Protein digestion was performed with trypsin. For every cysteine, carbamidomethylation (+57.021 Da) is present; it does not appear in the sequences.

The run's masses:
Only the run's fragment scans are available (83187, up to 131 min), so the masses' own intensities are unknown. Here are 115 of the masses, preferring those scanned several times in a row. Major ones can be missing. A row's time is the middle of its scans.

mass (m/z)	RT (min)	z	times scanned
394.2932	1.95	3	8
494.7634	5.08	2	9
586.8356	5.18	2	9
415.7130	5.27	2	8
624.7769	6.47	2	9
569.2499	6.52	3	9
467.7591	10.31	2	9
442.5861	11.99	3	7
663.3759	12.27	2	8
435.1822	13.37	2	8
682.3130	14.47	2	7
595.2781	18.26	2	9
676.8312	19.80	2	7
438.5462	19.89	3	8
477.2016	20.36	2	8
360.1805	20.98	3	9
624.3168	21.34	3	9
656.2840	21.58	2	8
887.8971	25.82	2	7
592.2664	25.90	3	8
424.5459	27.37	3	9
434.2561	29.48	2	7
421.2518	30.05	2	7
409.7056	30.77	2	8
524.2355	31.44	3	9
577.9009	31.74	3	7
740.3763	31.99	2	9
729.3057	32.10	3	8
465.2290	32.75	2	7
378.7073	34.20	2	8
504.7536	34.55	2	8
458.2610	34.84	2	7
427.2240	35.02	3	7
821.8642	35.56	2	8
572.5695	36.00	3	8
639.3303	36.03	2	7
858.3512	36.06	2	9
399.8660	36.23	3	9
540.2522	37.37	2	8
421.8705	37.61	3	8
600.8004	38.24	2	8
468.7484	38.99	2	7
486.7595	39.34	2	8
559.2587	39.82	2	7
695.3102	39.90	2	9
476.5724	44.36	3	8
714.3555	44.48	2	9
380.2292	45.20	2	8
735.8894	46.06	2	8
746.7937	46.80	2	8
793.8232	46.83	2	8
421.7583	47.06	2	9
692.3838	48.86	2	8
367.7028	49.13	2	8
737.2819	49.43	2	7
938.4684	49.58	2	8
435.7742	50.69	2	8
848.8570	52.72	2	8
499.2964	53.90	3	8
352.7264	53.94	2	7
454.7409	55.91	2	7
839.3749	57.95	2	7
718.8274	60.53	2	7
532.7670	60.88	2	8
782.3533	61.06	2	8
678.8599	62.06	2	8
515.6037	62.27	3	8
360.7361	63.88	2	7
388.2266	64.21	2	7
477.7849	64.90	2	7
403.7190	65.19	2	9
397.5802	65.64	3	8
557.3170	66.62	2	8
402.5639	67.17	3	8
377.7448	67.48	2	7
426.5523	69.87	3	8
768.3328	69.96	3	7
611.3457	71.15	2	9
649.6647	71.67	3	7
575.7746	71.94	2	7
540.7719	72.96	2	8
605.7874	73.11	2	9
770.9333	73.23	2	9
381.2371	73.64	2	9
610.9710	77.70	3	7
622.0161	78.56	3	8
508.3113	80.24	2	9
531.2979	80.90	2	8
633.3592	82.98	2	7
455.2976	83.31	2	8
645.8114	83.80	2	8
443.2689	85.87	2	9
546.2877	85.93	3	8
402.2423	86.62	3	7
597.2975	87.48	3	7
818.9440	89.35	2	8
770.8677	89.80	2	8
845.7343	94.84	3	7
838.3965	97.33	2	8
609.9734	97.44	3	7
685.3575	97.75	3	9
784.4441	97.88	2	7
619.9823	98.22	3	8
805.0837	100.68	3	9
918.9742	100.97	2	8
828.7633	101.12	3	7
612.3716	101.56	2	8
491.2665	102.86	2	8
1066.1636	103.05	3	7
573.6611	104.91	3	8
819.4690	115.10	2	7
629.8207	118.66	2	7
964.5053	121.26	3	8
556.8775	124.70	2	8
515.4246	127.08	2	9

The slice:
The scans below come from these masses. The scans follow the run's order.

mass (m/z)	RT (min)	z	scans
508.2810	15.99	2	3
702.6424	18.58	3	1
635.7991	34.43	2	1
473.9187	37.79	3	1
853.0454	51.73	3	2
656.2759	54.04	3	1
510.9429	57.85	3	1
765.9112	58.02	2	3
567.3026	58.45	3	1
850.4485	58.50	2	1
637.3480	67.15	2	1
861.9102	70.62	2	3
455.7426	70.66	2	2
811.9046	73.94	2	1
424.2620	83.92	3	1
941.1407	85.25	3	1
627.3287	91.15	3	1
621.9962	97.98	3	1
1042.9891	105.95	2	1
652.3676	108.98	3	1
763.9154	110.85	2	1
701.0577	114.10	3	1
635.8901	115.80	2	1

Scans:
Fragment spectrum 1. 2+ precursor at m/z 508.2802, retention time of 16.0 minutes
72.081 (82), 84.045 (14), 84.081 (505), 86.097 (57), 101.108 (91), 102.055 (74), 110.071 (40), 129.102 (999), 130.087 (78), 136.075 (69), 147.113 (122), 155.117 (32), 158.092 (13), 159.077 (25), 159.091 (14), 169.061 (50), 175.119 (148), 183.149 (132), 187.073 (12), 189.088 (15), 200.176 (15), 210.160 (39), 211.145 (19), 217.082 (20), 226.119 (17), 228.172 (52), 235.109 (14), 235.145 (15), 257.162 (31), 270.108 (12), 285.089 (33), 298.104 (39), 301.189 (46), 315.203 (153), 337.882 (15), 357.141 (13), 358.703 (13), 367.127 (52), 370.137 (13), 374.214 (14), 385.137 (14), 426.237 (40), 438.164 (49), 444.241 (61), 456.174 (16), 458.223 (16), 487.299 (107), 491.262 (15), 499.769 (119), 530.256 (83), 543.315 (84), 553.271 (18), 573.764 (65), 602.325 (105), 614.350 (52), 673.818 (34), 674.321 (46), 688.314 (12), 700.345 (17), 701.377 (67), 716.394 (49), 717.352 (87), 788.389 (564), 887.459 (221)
Sequences that fit:
1. KVADDIQAR: 99%
Identified fragments:
imm. V: 72.081
imm. Q-NH3: 84.045
imm. K-NH3: 84.081
imm. L/I: 86.097
a1: 101.108
y1-NH3: 158.092
y1: 175.119
a2: 200.176
b2-H2O: 210.160
b2-NH3: 211.145
b2: 228.172
y3: 374.214
y4: 487.299
precursor-NH3^2: 499.769
y5: 602.325
y6: 717.352
y7: 788.389
y8: 887.459

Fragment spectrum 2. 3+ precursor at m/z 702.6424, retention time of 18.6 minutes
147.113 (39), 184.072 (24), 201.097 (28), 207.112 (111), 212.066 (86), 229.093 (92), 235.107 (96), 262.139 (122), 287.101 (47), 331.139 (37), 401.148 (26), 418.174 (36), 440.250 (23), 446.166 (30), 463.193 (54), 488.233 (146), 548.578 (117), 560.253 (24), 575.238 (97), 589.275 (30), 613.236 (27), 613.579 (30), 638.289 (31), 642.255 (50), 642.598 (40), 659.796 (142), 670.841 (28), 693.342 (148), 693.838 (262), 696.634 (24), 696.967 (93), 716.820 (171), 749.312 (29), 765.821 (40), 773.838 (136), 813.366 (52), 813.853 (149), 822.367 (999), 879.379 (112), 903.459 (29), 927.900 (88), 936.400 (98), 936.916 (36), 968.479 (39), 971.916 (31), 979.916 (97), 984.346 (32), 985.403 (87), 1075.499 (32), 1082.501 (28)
Sequences that fit:
1. FSNNPNNGGEGDRGTTPEDK: 99%
Identified fragments:
y1: 147.113
int NN-CO: 201.097
a2: 207.112
int NN: 229.093
b2: 235.107
y2: 262.139
b3-H2O: 331.139
b4-NH3: 446.166
b4: 463.193
y4: 488.233
b5: 560.253
y5: 589.275
y13^2: 659.796
precursor-H2O^3: 696.634
precursor-NH3^3: 696.967
y14^2: 716.820
y15^2: 773.838
y16-H2O^2: 813.366
y16-NH3^2: 813.853
y16^2: 822.367
y17^2: 879.379
y8: 903.459
y18-NH3^2: 927.900
y18^2: 936.400
y19^2: 979.916
y10: 1075.499

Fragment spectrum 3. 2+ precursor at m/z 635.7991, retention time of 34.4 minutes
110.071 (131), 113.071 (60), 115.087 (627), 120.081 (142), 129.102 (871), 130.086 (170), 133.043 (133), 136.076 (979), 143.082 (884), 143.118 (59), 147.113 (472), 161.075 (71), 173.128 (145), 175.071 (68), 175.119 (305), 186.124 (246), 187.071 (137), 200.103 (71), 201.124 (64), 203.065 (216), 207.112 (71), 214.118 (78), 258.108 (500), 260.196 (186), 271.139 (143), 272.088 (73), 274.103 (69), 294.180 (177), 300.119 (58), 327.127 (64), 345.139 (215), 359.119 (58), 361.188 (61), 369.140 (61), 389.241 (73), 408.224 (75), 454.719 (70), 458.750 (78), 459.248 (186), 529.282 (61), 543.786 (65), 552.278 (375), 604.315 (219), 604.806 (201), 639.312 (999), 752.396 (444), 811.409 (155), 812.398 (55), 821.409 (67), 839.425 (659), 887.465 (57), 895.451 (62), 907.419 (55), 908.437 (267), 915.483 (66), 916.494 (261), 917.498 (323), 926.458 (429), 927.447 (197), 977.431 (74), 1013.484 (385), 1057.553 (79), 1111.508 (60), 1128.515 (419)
Sequences that fit:
1. AADSSSISGSNFK: 99%
Identified fragments:
a2: 115.087
imm. F: 120.081
y1-H2O: 129.102
y1-NH3: 130.086
b2: 143.082
y1: 147.113
int SI-CO: 173.128
int SS: 175.071
int AD: 187.071
int SI: 201.124
int DS: 203.065
b3: 258.108
int ADS: 274.103
y2: 294.180
b4-H2O: 327.127
b4: 345.139
y3: 408.224
y5: 552.278
y6: 639.312
y7: 752.396
y8-H2O: 821.409
y8: 839.425
y9: 926.458
y10: 1013.484
y11: 1128.515

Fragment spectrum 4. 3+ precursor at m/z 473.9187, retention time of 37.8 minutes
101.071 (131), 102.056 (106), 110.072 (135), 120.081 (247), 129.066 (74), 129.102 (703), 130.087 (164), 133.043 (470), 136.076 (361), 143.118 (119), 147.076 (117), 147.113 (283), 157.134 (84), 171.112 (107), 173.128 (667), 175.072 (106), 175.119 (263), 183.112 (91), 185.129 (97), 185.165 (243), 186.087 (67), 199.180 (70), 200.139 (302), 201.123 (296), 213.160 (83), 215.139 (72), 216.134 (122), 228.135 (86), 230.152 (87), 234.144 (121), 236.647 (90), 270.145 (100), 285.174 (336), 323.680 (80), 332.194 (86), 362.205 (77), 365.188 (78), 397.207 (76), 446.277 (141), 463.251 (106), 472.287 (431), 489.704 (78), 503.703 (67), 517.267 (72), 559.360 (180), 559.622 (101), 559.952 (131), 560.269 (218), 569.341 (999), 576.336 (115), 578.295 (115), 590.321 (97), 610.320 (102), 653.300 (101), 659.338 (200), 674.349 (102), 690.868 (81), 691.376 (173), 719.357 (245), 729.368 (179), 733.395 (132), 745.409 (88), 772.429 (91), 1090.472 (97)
Sequences that fit:
1. TKYQGICPPVTR: 99%
Identified fragments:
imm. Q: 101.071
imm. C(cam): 133.043
imm. Y: 136.076
y1: 175.119
y4-NH3^2: 228.135
b2: 230.152
y4^2: 236.647
y5^2: 285.174
y6^2: 365.188
y4: 472.287
y5: 569.341
b5: 578.295
b6-NH3: 674.349
b6: 691.376
y6: 729.368
Probably mixed in: ISKDYSDFTNTK (3+, m/z 473.56): y1 147.113, b2 201.123, y3 362.205, y4 463.251, y5 610.320, y9 1090.472

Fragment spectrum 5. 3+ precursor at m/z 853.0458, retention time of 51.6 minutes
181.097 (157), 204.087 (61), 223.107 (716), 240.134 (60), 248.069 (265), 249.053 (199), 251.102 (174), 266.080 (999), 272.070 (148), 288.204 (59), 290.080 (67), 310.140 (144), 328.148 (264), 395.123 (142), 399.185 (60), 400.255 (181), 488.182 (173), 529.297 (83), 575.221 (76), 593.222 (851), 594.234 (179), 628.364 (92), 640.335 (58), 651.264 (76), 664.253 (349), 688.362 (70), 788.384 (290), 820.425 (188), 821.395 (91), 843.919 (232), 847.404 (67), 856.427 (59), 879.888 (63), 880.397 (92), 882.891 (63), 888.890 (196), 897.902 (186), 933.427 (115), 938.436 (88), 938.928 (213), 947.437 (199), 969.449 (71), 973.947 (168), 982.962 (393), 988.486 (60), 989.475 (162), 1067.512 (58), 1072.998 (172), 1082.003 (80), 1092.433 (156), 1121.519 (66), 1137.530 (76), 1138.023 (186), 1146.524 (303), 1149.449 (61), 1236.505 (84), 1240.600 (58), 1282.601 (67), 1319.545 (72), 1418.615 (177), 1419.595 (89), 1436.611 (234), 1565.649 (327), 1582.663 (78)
Sequences that fit:
1. SYSCQVTHEGSTVEKTVAPTECS: 99%
Identified fragments:
a2: 223.107
y2-H2O: 248.069
b2: 251.102
y2: 266.080
int EC-H2O: 272.070
int EC: 290.080
a3: 310.140
int PTE: 328.148
y3: 395.123
int APTE: 399.185
int KTVA: 400.255
int PTEC: 488.182
y5-H2O: 575.221
y5: 593.222
y6: 664.253
b16-H2O^2: 888.890
b16^2: 897.902
b17-H2O^2: 938.436
b17-NH3^2: 938.928
b17^2: 947.437
b18-H2O^2: 973.947
b18^2: 982.962
b20-H2O^2: 1072.998
b20^2: 1082.003
b9: 1092.433
y10: 1121.519
b21-H2O^2: 1137.530
b21-NH3^2: 1138.023
b21^2: 1146.524
b10: 1149.449
b11: 1236.505
b12-H2O: 1319.545
b13-H2O: 1418.615
b13-NH3: 1419.595
b13: 1436.611
b14: 1565.649

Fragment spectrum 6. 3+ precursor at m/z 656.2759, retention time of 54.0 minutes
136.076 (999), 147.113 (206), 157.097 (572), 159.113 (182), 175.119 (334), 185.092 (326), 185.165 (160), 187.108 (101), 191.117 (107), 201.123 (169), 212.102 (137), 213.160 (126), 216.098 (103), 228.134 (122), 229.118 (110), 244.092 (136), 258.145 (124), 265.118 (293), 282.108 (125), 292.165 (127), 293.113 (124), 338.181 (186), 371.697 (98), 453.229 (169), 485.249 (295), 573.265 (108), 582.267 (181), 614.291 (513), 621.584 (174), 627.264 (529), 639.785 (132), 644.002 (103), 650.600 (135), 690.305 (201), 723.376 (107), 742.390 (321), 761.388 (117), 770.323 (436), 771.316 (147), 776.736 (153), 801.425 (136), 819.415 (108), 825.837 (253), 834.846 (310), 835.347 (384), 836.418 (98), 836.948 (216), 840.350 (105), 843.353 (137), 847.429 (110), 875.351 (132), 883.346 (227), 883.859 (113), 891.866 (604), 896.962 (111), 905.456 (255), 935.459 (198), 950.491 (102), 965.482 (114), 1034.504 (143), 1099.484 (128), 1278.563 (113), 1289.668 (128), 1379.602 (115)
Sequences that fit:
1. SPNECTDEEYKEFYR: 99%
Identified fragments:
imm. Y: 136.076
a2: 157.097
y1: 175.119
b2: 185.092
int PN: 212.102
int NE-CO: 216.098
int NE: 244.092
int KE: 258.145
int EY-CO: 265.118
b3-NH3: 282.108
int YK: 292.165
int EY: 293.113
y2: 338.181
y5^2: 371.697
y6^2: 453.229
y3: 485.249
y8-H2O^2: 573.265
y8^2: 582.267
y4: 614.291
y14^3: 627.264
y9^2: 639.785
precursor-NH3^3: 650.600
y10^2: 690.305
y5: 742.390
y11^2: 770.323
y12-H2O^2: 825.837
y12^2: 834.846
y12^2 M+1: 835.347
y13-NH3^2: 883.346
y13^2: 891.866
y6: 905.456
y7: 1034.504
y9: 1278.563
y10: 1379.602

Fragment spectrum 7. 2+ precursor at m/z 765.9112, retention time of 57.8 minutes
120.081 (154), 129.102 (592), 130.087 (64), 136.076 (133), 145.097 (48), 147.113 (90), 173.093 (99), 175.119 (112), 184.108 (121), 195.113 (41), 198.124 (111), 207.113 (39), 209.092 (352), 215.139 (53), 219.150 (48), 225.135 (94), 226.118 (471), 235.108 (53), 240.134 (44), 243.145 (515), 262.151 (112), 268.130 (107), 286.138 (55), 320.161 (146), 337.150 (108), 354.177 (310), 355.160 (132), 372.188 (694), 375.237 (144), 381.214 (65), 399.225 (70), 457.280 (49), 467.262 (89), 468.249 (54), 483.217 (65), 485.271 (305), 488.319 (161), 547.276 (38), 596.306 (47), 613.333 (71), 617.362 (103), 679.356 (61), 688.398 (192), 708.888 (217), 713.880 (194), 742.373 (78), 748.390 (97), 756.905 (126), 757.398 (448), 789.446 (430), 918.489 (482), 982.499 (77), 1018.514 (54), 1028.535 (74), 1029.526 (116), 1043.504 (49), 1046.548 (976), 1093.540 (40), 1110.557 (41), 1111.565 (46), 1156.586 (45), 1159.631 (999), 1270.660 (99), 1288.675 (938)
Sequences that fit:
1. NKEIQETAEILSR: 99%
Identified fragments:
int TA-CO: 145.097
int TA: 173.093
y1: 175.119
b2-H2O: 225.135
b2-NH3: 226.118
b2: 243.145
y2: 262.151
b3-H2O: 354.177
b3-NH3: 355.160
b3: 372.188
y3: 375.237
a4: 457.280
b4-H2O: 467.262
b4-NH3: 468.249
b4: 485.271
y4: 488.319
b5-NH3: 596.306
b5: 613.333
y5: 617.362
y6: 688.398
y12^2: 708.888
b6: 742.373
precursor-H2O^2: 756.905
precursor-NH3^2: 757.398
y7: 789.446
y8: 918.489
y9-H2O: 1028.535
y9-NH3: 1029.526
b9: 1043.504
y9: 1046.548
b10: 1156.586
y10: 1159.631
y11-H2O: 1270.660
y11: 1288.675

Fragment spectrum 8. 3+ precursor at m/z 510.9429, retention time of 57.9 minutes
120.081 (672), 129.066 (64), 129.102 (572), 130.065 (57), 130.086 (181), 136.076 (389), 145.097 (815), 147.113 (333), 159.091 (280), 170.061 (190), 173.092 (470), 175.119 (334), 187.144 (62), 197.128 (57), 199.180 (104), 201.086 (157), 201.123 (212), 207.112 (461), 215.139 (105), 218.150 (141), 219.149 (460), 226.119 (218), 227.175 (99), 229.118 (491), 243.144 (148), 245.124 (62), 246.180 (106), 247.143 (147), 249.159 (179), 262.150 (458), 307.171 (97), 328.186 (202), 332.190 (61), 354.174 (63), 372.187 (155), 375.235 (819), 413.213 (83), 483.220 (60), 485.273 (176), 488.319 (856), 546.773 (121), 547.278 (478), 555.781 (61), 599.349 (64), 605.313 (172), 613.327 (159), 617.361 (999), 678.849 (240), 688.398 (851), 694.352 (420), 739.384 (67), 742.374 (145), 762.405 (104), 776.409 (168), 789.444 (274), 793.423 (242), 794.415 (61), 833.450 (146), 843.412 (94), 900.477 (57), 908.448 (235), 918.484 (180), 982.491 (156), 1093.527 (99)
Same neutral mass as scan 7, at another charge and at about the same time. Shared peaks include that scan's y1, y2, y3, y4, y5, y6, y7 and y8.
Sequences that fit:
1. NKEIQETAEILSR: 99%
Identified fragments:
int TA-CO: 145.097
int TA: 173.092
y1: 175.119
int IL-CO: 199.180
int AE: 201.086
int LS: 201.123
b2-NH3: 226.119
int IL: 227.175
b2: 243.144
y2-NH3: 245.124
y2: 262.150
b5^2: 307.171
b3-H2O: 354.174
b3: 372.187
y3: 375.235
b7-H2O^2: 413.213
b4: 485.273
y4: 488.319
y5-H2O: 599.349
b5: 613.327
y5: 617.361
b12^2: 678.849
y6: 688.398
b6: 742.374
y7: 789.444
b7: 843.412
y8-H2O: 900.477
y8: 918.484
Probably mixed in: IDVFGSANKA (2+, m/z 511.27): y2 218.150, b2 229.118, b3 328.186, y3 332.190, y7 694.352, y8 793.423, y9 908.448

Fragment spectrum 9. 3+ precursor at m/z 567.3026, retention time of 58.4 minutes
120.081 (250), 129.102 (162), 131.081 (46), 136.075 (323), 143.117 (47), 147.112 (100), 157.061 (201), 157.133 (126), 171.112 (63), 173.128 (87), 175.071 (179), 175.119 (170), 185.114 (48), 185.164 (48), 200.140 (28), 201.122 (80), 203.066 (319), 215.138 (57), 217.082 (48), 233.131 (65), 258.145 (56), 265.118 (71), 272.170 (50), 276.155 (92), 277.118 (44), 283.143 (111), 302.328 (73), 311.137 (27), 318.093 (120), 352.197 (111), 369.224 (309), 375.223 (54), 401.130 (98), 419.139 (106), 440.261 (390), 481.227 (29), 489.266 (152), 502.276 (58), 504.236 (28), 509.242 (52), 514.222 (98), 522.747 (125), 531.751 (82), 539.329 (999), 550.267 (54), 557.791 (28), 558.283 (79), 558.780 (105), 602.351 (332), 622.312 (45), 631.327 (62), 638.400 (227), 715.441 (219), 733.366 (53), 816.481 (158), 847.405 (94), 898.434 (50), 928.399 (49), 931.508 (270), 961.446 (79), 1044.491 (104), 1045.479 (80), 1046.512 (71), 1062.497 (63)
Sequences that fit:
1. YFAHTLNNTVVAPPR: 99%
Identified fragments:
imm. F: 120.081
imm. Y: 136.075
int VA-CO: 143.117
int VA: 171.112
int TV-CO: 173.128
y1: 175.119
y3^2: 185.114
int TV: 201.122
int TL: 215.138
y2: 272.170
a2: 283.143
b2: 311.137
y3-NH3: 352.197
y3: 369.224
y4: 440.261
b8^2: 481.227
b9-H2O^2: 522.747
b9^2: 531.751
y5: 539.329
b11-NH3^2: 622.312
y6: 638.400
b6: 733.366
b7: 847.405
b8: 961.446
b9-H2O: 1044.491
b9-NH3: 1045.479
b9: 1062.497

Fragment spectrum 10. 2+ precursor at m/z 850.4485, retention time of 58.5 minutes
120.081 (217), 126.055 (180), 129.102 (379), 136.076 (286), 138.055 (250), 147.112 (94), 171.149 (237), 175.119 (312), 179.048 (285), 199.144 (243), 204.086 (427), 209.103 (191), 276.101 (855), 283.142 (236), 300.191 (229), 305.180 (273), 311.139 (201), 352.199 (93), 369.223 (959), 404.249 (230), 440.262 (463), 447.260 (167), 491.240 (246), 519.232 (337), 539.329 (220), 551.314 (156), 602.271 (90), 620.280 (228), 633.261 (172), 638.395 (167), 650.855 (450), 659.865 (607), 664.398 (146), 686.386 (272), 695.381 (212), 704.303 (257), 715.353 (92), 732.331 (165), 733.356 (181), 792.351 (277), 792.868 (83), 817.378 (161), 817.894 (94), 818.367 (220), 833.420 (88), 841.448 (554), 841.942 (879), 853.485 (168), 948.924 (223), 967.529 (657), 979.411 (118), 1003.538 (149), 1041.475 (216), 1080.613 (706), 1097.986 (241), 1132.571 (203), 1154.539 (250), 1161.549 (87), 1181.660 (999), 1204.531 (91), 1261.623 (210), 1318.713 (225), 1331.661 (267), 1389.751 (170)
The same neutral mass as scan 9, in a different charge state and at about the same time. The peaks in common include scan 9's b2, b6, y1, y3, y4, y5 and y6.
Sequences that fit:
1. YFAHTLNNTVVAPPR: 99%
Identified fragments:
imm. F: 120.081
imm. Y: 136.076
int VV-CO: 171.149
y1: 175.119
int VV: 199.144
int AH: 209.103
a2: 283.142
int TVV: 300.191
b2: 311.139
y3-NH3: 352.199
y3: 369.223
y4: 440.262
a4: 491.240
b4: 519.232
y5: 539.329
b5-H2O: 602.271
b5: 620.280
y6: 638.395
y12-H2O^2: 650.855
y12^2: 659.865
y13^2: 695.381
b6-H2O: 715.353
b6: 733.356
precursor-H2O^2: 841.448
precursor-NH3^2: 841.942
y8: 853.485
y9: 967.529
y10: 1080.613
b10: 1161.549
y11: 1181.660
y12: 1318.713
b12: 1331.661
y13: 1389.751

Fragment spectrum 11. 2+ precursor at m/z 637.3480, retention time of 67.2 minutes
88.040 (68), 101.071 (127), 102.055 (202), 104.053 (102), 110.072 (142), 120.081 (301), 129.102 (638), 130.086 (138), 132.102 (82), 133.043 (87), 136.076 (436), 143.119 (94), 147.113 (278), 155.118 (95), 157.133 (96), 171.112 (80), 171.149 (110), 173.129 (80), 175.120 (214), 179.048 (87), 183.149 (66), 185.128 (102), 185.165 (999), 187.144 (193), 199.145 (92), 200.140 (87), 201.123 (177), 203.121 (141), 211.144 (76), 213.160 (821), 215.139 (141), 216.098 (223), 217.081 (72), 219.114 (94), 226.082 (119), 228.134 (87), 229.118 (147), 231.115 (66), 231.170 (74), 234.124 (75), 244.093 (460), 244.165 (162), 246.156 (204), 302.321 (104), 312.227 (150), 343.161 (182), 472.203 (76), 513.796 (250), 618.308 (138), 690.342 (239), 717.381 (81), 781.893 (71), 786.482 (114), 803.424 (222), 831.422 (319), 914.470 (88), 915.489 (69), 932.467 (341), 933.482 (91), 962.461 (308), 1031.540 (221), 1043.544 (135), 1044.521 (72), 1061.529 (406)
Sequences that fit:
1. IVVMNVNEVEK: 50%
2. LVVMNVNEVEK: 50%
Leucine and isoleucine cannot be told apart here.
Identified fragments, taking the likeliest candidate:
imm. E: 102.055
imm. M: 104.053
y1-H2O: 129.102
y1-NH3: 130.086
y1: 147.113
a2: 185.165
b2: 213.160
b3: 312.227
int VNE: 343.161
int NEVE: 472.203
y5: 618.308
y6: 717.381
y7: 831.422
y8: 962.461
y9: 1061.529

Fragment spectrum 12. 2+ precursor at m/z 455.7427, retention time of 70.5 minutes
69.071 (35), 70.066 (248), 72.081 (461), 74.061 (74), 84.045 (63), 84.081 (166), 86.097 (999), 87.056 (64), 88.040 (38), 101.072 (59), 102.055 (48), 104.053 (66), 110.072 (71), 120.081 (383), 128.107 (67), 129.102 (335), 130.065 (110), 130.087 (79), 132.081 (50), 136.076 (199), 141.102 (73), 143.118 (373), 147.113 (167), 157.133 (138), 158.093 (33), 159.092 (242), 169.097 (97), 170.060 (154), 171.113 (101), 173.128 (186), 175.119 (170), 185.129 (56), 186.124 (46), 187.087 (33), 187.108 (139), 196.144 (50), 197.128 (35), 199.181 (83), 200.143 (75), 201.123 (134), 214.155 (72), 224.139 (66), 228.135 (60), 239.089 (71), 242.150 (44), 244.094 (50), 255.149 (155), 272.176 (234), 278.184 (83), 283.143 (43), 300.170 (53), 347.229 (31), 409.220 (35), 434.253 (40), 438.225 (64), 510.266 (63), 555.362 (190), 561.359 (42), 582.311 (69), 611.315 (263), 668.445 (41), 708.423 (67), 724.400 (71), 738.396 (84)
Sequences that fit: no confident match

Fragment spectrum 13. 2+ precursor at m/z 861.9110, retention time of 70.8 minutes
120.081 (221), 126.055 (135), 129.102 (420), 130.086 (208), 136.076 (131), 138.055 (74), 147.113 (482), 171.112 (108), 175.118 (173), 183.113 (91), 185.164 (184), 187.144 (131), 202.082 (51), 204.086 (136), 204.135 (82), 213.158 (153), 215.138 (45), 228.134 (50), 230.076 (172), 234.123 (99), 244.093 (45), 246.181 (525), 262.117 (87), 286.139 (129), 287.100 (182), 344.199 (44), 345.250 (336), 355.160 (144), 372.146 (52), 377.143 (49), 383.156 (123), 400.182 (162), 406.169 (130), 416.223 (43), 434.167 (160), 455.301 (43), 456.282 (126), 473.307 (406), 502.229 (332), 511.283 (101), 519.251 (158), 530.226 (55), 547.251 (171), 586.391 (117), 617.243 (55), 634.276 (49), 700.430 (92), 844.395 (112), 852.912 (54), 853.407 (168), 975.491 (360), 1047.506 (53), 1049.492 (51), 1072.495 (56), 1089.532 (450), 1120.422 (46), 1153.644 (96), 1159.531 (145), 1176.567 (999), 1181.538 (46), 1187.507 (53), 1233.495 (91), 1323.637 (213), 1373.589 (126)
Sequences that fit:
1. IGDNFSNDCNIQVVK: 99%
Identified fragments:
imm. F: 120.081
y1-H2O: 129.102
y1-NH3: 130.086
y1: 147.113
b2: 171.112
int SN: 202.082
int NI: 228.134
int DN: 230.076
int NF-CO: 234.123
y2: 246.181
int NF: 262.117
b3: 286.139
int GDN: 287.100
y3: 345.250
int DNF: 377.143
b4-NH3: 383.156
b4: 400.182
int GDNF: 434.167
y4-NH3: 456.282
y4: 473.307
a5: 519.251
b5-NH3: 530.226
b5: 547.251
y5: 586.391
b6: 634.276
y6: 700.430
precursor-H2O^2: 852.912
y8: 975.491
y9: 1089.532
y10-NH3: 1159.531
y10: 1176.567
y11: 1323.637

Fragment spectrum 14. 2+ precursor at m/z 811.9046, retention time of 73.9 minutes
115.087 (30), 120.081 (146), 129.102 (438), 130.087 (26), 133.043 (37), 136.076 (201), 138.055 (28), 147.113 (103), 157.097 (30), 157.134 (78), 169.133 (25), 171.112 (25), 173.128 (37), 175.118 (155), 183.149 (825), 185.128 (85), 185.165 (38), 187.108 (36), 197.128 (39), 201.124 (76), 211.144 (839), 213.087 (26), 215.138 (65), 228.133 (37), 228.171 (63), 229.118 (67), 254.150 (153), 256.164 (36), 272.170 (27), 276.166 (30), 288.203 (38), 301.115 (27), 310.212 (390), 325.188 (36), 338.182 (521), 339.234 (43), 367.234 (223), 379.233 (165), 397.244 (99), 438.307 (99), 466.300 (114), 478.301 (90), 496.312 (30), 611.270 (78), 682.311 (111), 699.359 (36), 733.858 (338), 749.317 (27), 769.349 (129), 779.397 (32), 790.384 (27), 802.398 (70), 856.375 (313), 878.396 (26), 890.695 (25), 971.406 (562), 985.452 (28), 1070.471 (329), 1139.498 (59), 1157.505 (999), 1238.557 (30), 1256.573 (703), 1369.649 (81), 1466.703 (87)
Sequences that fit:
1. GVPIVSVDSSASADYR: 99%
Identified fragments:
a2: 129.102
imm. Y: 136.076
b2: 157.097
int VP-CO: 169.133
y1: 175.118
int PI-CO: 183.149
int VS: 187.108
int VP: 197.128
int PI: 211.144
b3: 254.150
int VPI: 310.212
y2: 338.182
b4: 367.234
int PIVS: 397.244
a5: 438.307
b5: 466.300
int PIVSV: 496.312
y5: 611.270
y6: 682.311
y14^2: 733.858
y7: 769.349
y8: 856.375
y9: 971.406
y10: 1070.471
y11-H2O: 1139.498
y11: 1157.505
y12-H2O: 1238.557
y12: 1256.573
y13: 1369.649
y14: 1466.703

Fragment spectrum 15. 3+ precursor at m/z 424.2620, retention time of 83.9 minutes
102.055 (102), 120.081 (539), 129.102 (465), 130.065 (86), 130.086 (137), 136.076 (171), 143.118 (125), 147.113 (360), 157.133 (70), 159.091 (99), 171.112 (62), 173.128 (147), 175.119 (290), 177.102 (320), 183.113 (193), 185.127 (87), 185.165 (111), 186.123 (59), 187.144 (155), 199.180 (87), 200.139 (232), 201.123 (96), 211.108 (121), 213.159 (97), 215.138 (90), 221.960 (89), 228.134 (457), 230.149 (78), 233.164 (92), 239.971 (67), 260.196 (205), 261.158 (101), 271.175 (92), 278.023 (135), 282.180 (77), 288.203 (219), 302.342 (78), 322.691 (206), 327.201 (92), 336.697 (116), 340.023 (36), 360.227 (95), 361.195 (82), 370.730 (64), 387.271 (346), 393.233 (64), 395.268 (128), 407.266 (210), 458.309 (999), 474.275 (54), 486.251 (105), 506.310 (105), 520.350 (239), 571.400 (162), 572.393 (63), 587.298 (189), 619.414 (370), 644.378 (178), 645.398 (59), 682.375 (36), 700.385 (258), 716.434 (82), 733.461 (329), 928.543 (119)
Sequences that fit:
1. ITKEDLLAVIR: 99%
Identified fragments:
imm. E: 102.055
y1: 175.119
a2: 187.144
b2: 215.138
y2-NH3: 271.175
y2: 288.203
y3: 387.271
y4: 458.309
y5: 571.400
b5: 587.298
b6-H2O: 682.375
b6: 700.385
y8: 928.543

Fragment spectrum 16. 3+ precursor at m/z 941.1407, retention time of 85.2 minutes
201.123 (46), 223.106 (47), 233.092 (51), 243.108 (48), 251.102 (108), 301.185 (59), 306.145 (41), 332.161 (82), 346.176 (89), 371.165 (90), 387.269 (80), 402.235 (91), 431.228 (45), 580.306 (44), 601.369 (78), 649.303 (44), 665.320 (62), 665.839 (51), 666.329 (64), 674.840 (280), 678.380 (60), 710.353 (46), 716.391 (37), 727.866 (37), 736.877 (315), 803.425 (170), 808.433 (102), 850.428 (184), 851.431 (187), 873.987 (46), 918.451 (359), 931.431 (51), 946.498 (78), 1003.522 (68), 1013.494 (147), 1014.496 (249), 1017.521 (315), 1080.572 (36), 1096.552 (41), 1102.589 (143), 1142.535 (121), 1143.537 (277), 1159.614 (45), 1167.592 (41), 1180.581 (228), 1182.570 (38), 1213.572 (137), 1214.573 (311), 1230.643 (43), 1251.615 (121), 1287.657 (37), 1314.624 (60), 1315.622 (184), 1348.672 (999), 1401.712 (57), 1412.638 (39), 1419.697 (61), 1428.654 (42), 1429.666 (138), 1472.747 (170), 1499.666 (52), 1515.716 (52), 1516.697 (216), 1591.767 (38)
Sequences that fit:
1. AAYSSGKPALGVGAGNAPAYVDSDVDIVR as its M+1 isotope: 99%
Identified fragments:
int YS-CO: 223.106
int YS-H2O: 233.092
int AGN: 243.108
int YS: 251.102
y5^2: 301.185
b3: 306.145
int PAY: 332.161
y3: 387.269
int PAYV: 431.228
b13^2: 580.306
y5: 601.369
b7: 665.320
y12-H2O^2: 665.839
y12-NH3^2: 666.329
y12^2: 674.840
y13^2: 710.353
y6: 716.391
b17-H2O^2: 727.866
b17^2: 736.877
y7: 803.425
y8: 918.451
b10: 946.498
b11: 1003.522
y9: 1017.521
b12: 1102.589
b13: 1159.614
y10: 1180.581
b14: 1230.643
y11: 1251.615
b15: 1287.657
y12: 1348.672
b16: 1401.712
y13: 1419.697
b17: 1472.747

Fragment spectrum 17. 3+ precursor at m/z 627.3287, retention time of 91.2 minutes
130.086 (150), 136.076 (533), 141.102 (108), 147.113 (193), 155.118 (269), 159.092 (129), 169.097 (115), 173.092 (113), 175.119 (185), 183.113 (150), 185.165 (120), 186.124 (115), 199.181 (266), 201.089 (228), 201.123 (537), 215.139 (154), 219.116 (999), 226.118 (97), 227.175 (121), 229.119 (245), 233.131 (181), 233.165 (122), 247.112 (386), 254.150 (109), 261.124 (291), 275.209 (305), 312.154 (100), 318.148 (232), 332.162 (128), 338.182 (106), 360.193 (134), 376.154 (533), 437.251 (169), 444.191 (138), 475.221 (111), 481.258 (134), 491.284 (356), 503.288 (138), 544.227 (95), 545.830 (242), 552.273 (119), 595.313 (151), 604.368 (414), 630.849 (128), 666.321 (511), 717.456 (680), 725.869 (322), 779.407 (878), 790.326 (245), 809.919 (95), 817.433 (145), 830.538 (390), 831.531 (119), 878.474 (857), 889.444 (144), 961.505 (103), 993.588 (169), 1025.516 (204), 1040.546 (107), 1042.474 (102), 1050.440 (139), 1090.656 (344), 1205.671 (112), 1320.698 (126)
Sequences that fit:
1. M[Oxidation]EAVLDDPYILITDKK: 95%
Identified fragments:
y1-NH3: 130.086
imm. Y: 136.076
y1: 147.113
y2: 275.209
int DPY: 376.154
y4: 491.284
y9^2: 545.830
y5: 604.368
y6: 717.456
b7: 790.326
y7: 830.538
y8: 993.588
b9: 1050.440
y9: 1090.656
y10: 1205.671
y11: 1320.698

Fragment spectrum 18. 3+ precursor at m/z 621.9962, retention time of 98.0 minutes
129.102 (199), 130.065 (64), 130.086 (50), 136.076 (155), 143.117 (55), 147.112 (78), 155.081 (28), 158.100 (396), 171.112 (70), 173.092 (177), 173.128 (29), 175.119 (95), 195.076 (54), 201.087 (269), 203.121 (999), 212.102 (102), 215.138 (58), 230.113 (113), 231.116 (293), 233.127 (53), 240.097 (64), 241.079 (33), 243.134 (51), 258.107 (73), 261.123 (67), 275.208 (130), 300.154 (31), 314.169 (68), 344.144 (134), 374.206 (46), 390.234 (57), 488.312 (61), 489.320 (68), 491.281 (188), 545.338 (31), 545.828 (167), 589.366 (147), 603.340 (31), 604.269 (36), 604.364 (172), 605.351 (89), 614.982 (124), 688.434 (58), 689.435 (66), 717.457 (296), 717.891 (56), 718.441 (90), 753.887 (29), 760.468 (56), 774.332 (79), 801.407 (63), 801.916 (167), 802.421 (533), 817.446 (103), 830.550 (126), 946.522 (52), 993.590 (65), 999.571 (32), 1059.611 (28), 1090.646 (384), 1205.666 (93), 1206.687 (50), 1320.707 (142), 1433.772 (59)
Against scan 17, the neutral mass is about 16.00 Da lighter. Recurring here: that scan's y4, y5, y6, y8, y9, y9^2, y10 and y11. Shifted by that mass: scan 17's b7 to 774.332.
Sequences that fit:
1. MEAVLDDPYILITDKK: 99%
Identified fragments:
y1-H2O: 129.102
y1-NH3: 130.086
imm. Y: 136.076
y1: 147.112
y2: 275.208
int EAV: 300.154
int LDD: 344.144
int PYI: 374.206
y3: 390.234
y4: 491.281
y9^2: 545.828
y10^2: 603.340
y5: 604.364
y6: 717.457
b7: 774.332
y8: 993.590
y9: 1090.646
y10: 1205.666
y11: 1320.707
y12: 1433.772

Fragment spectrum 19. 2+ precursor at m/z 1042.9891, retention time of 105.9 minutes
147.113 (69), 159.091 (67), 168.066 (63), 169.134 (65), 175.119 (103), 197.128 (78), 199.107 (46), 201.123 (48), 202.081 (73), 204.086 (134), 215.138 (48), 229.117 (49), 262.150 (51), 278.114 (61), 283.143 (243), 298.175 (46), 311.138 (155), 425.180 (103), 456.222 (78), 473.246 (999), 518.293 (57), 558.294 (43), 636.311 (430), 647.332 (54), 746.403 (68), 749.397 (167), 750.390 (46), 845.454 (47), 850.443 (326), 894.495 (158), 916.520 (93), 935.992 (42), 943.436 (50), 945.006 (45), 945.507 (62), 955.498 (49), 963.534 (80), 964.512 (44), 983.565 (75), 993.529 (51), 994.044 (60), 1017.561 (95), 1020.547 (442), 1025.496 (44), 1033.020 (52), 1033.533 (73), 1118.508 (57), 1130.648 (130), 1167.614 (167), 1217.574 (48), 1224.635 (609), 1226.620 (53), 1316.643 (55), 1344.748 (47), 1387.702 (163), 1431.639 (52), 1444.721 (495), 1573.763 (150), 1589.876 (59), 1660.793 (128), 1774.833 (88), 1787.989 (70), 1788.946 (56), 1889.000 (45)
Sequences that fit: unassigned

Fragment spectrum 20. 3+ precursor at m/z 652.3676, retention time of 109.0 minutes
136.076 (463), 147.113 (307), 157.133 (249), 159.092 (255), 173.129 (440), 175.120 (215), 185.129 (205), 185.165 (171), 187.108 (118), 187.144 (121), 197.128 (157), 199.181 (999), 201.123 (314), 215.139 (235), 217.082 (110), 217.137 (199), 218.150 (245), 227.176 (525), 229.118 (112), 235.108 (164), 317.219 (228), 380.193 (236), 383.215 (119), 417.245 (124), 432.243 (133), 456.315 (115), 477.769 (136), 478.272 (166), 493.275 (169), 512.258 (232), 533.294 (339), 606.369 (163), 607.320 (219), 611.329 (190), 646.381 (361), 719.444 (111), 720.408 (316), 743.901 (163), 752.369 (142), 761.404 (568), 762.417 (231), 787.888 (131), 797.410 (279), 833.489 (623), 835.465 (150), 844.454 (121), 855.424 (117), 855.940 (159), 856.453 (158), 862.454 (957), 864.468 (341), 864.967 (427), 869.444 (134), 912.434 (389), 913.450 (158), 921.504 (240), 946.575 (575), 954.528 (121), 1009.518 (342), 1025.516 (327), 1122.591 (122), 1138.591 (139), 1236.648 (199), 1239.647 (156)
Sequences that fit:
1. ILIEHLNLFTDLTDVAK: 99%
Identified fragments:
y1: 147.113
int LT-CO: 187.144
int LT-H2O: 197.128
a2: 199.181
y2-NH3: 201.123
int LT: 215.139
int TD: 217.082
y2: 218.150
b2: 227.176
int DL: 229.118
y3: 317.219
int IEH: 380.193
b7^2: 417.245
y4: 432.243
int LIEH: 493.275
y5: 533.294
b5: 606.369
y6: 646.381
b6: 719.444
y13^2: 743.901
y7: 761.404
b7: 833.489
y15-NH3^2: 856.453
y8: 862.454
y15^2: 864.967
y16^2: 921.504
b8: 946.575
y9: 1009.518
y11: 1236.648

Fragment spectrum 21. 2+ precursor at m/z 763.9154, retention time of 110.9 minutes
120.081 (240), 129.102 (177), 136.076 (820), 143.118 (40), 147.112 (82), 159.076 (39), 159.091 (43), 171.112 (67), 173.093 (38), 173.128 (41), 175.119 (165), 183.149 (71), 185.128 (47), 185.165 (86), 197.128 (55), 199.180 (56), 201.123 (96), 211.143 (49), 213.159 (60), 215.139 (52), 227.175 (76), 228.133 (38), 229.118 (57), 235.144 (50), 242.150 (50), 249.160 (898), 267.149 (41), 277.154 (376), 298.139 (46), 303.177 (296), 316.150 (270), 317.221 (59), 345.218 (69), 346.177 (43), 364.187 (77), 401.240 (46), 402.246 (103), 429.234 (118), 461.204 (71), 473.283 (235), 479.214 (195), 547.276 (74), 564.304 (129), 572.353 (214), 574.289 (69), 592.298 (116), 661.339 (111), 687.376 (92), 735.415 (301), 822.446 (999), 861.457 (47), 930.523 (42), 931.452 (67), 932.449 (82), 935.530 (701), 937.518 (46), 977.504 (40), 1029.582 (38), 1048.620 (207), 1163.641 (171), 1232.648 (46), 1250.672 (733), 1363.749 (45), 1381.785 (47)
Sequences that fit:
1. YLSDLLSYVAVGAR: 65%
2. YLSDILSYVAVGAR: 30%
Leucine and isoleucine cannot be told apart here.
Identified fragments, taking the likeliest candidate:
imm. Y: 136.076
int VA-CO: 143.118
int VA: 171.112
int LS-CO: 173.128
y1: 175.119
int LL-CO: 199.180
int LS: 201.123
int LL: 227.175
int AVG: 228.133
int DL: 229.118
a2: 249.160
b2: 277.154
int LSD-H2O: 298.139
y3: 303.177
int LSD: 316.150
b3-H2O: 346.177
b3: 364.187
y4: 402.246
int LSDL: 429.234
b4-H2O: 461.204
y5: 473.283
b4: 479.214
a5: 564.304
y6: 572.353
b5-H2O: 574.289
b5: 592.298
b6-H2O: 687.376
y7: 735.415
y8: 822.446
y9: 935.530
y10: 1048.620
y11: 1163.641
y12: 1250.672
y13: 1363.749

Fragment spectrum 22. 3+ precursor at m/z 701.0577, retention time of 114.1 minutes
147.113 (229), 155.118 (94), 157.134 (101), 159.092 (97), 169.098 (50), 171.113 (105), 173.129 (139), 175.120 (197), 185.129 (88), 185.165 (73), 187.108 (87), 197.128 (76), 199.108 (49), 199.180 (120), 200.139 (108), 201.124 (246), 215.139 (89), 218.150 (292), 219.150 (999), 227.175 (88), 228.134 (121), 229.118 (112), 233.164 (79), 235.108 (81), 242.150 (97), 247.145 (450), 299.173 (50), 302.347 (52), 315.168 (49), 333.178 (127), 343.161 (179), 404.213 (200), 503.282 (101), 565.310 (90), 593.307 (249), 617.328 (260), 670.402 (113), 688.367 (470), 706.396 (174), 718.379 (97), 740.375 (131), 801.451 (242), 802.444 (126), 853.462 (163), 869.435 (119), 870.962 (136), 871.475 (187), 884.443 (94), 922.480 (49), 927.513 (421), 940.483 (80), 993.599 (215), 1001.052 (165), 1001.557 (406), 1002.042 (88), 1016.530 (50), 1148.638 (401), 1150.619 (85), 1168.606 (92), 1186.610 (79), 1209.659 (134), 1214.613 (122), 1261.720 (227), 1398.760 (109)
Sequences that fit:
1. VFIDNLHLFSLLANVADAK as its M+1 isotope: 99%
Identified fragments:
y1: 147.113
int LA-CO: 157.134
int VA: 171.113
int LA: 185.129
int LL-CO: 199.180
y2-H2O: 200.139
y2-NH3: 201.124
y2: 218.150
a2: 219.150
int LL: 227.175
int NL: 228.134
int ID: 229.118
int FS: 235.108
b2: 247.145
int LAN: 299.173
y3-H2O: 315.168
y3: 333.178
int IDN: 343.161
y4: 404.213
y5: 503.282
y6: 617.328
y7: 688.367
y8: 801.451
y16^2: 870.962
y17^2: 927.513
y18^2: 1001.052
y10: 1001.557
y11: 1148.638
b10-H2O: 1168.606
b10: 1186.610
y12: 1261.720
y13: 1398.760

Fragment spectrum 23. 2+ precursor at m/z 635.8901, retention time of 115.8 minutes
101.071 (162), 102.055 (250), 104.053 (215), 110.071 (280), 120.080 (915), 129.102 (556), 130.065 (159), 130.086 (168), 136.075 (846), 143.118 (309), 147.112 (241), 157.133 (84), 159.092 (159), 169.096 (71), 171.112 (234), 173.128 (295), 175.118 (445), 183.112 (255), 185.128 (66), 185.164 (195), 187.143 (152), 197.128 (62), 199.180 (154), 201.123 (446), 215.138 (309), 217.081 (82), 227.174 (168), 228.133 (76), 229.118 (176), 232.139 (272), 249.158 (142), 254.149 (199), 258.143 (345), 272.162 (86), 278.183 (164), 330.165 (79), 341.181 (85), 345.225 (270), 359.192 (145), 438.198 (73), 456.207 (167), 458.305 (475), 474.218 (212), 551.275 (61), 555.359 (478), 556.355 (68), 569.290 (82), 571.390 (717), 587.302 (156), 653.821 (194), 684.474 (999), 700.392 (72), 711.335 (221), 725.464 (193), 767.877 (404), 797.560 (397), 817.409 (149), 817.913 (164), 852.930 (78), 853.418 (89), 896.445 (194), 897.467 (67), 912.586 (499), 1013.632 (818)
Same neutral mass as scan 15, in a different charge state, but 32 min later. Shared peaks include that scan's b2, b5, b6, y1, y4 and y5.
Sequences that fit:
1. ITKEDLLAVIR: 98%
Identified fragments:
imm. E: 102.055
y1: 175.118
a2: 187.143
b2-H2O: 197.128
b2: 215.138
int TKE-H2O: 341.181
int TKE: 359.192
y4: 458.305
int TKED: 474.218
b5-H2O: 569.290
y5: 571.390
b5: 587.302
y6: 684.474
b6: 700.392

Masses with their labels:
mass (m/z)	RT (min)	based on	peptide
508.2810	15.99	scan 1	KVADDIQAR
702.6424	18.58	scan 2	FSNNPNNGGEGDRGTTPEDK
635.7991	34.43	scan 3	AADSSSISGSNFK
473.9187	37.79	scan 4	TKYQGICPPVTR
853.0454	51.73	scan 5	SYSCQVTHEGSTVEKTVAPTECS
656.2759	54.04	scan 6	SPNECTDEEYKEFYR
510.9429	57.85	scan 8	NKEIQETAEILSR
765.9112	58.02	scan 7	NKEIQETAEILSR
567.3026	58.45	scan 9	YFAHTLNNTVVAPPR
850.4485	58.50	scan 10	YFAHTLNNTVVAPPR
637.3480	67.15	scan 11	IVVMNVNEVEK (I or L uncertain)
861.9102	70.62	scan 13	IGDNFSNDCNIQVVK
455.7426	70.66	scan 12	not assigned
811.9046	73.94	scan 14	GVPIVSVDSSASADYR
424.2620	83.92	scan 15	ITKEDLLAVIR
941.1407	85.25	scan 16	AAYSSGKPALGVGAGNAPAYVDSDVDIVR as its M+1 isotope
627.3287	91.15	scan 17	M[Oxidation]EAVLDDPYILITDKK
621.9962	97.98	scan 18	MEAVLDDPYILITDKK
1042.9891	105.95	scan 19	not assigned
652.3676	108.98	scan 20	ILIEHLNLFTDLTDVAK
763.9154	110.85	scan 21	YLSDLLSYVAVGAR (I or L uncertain)
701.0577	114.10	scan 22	VFIDNLHLFSLLANVADAK as its M+1 isotope
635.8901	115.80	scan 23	ITKEDLLAVIR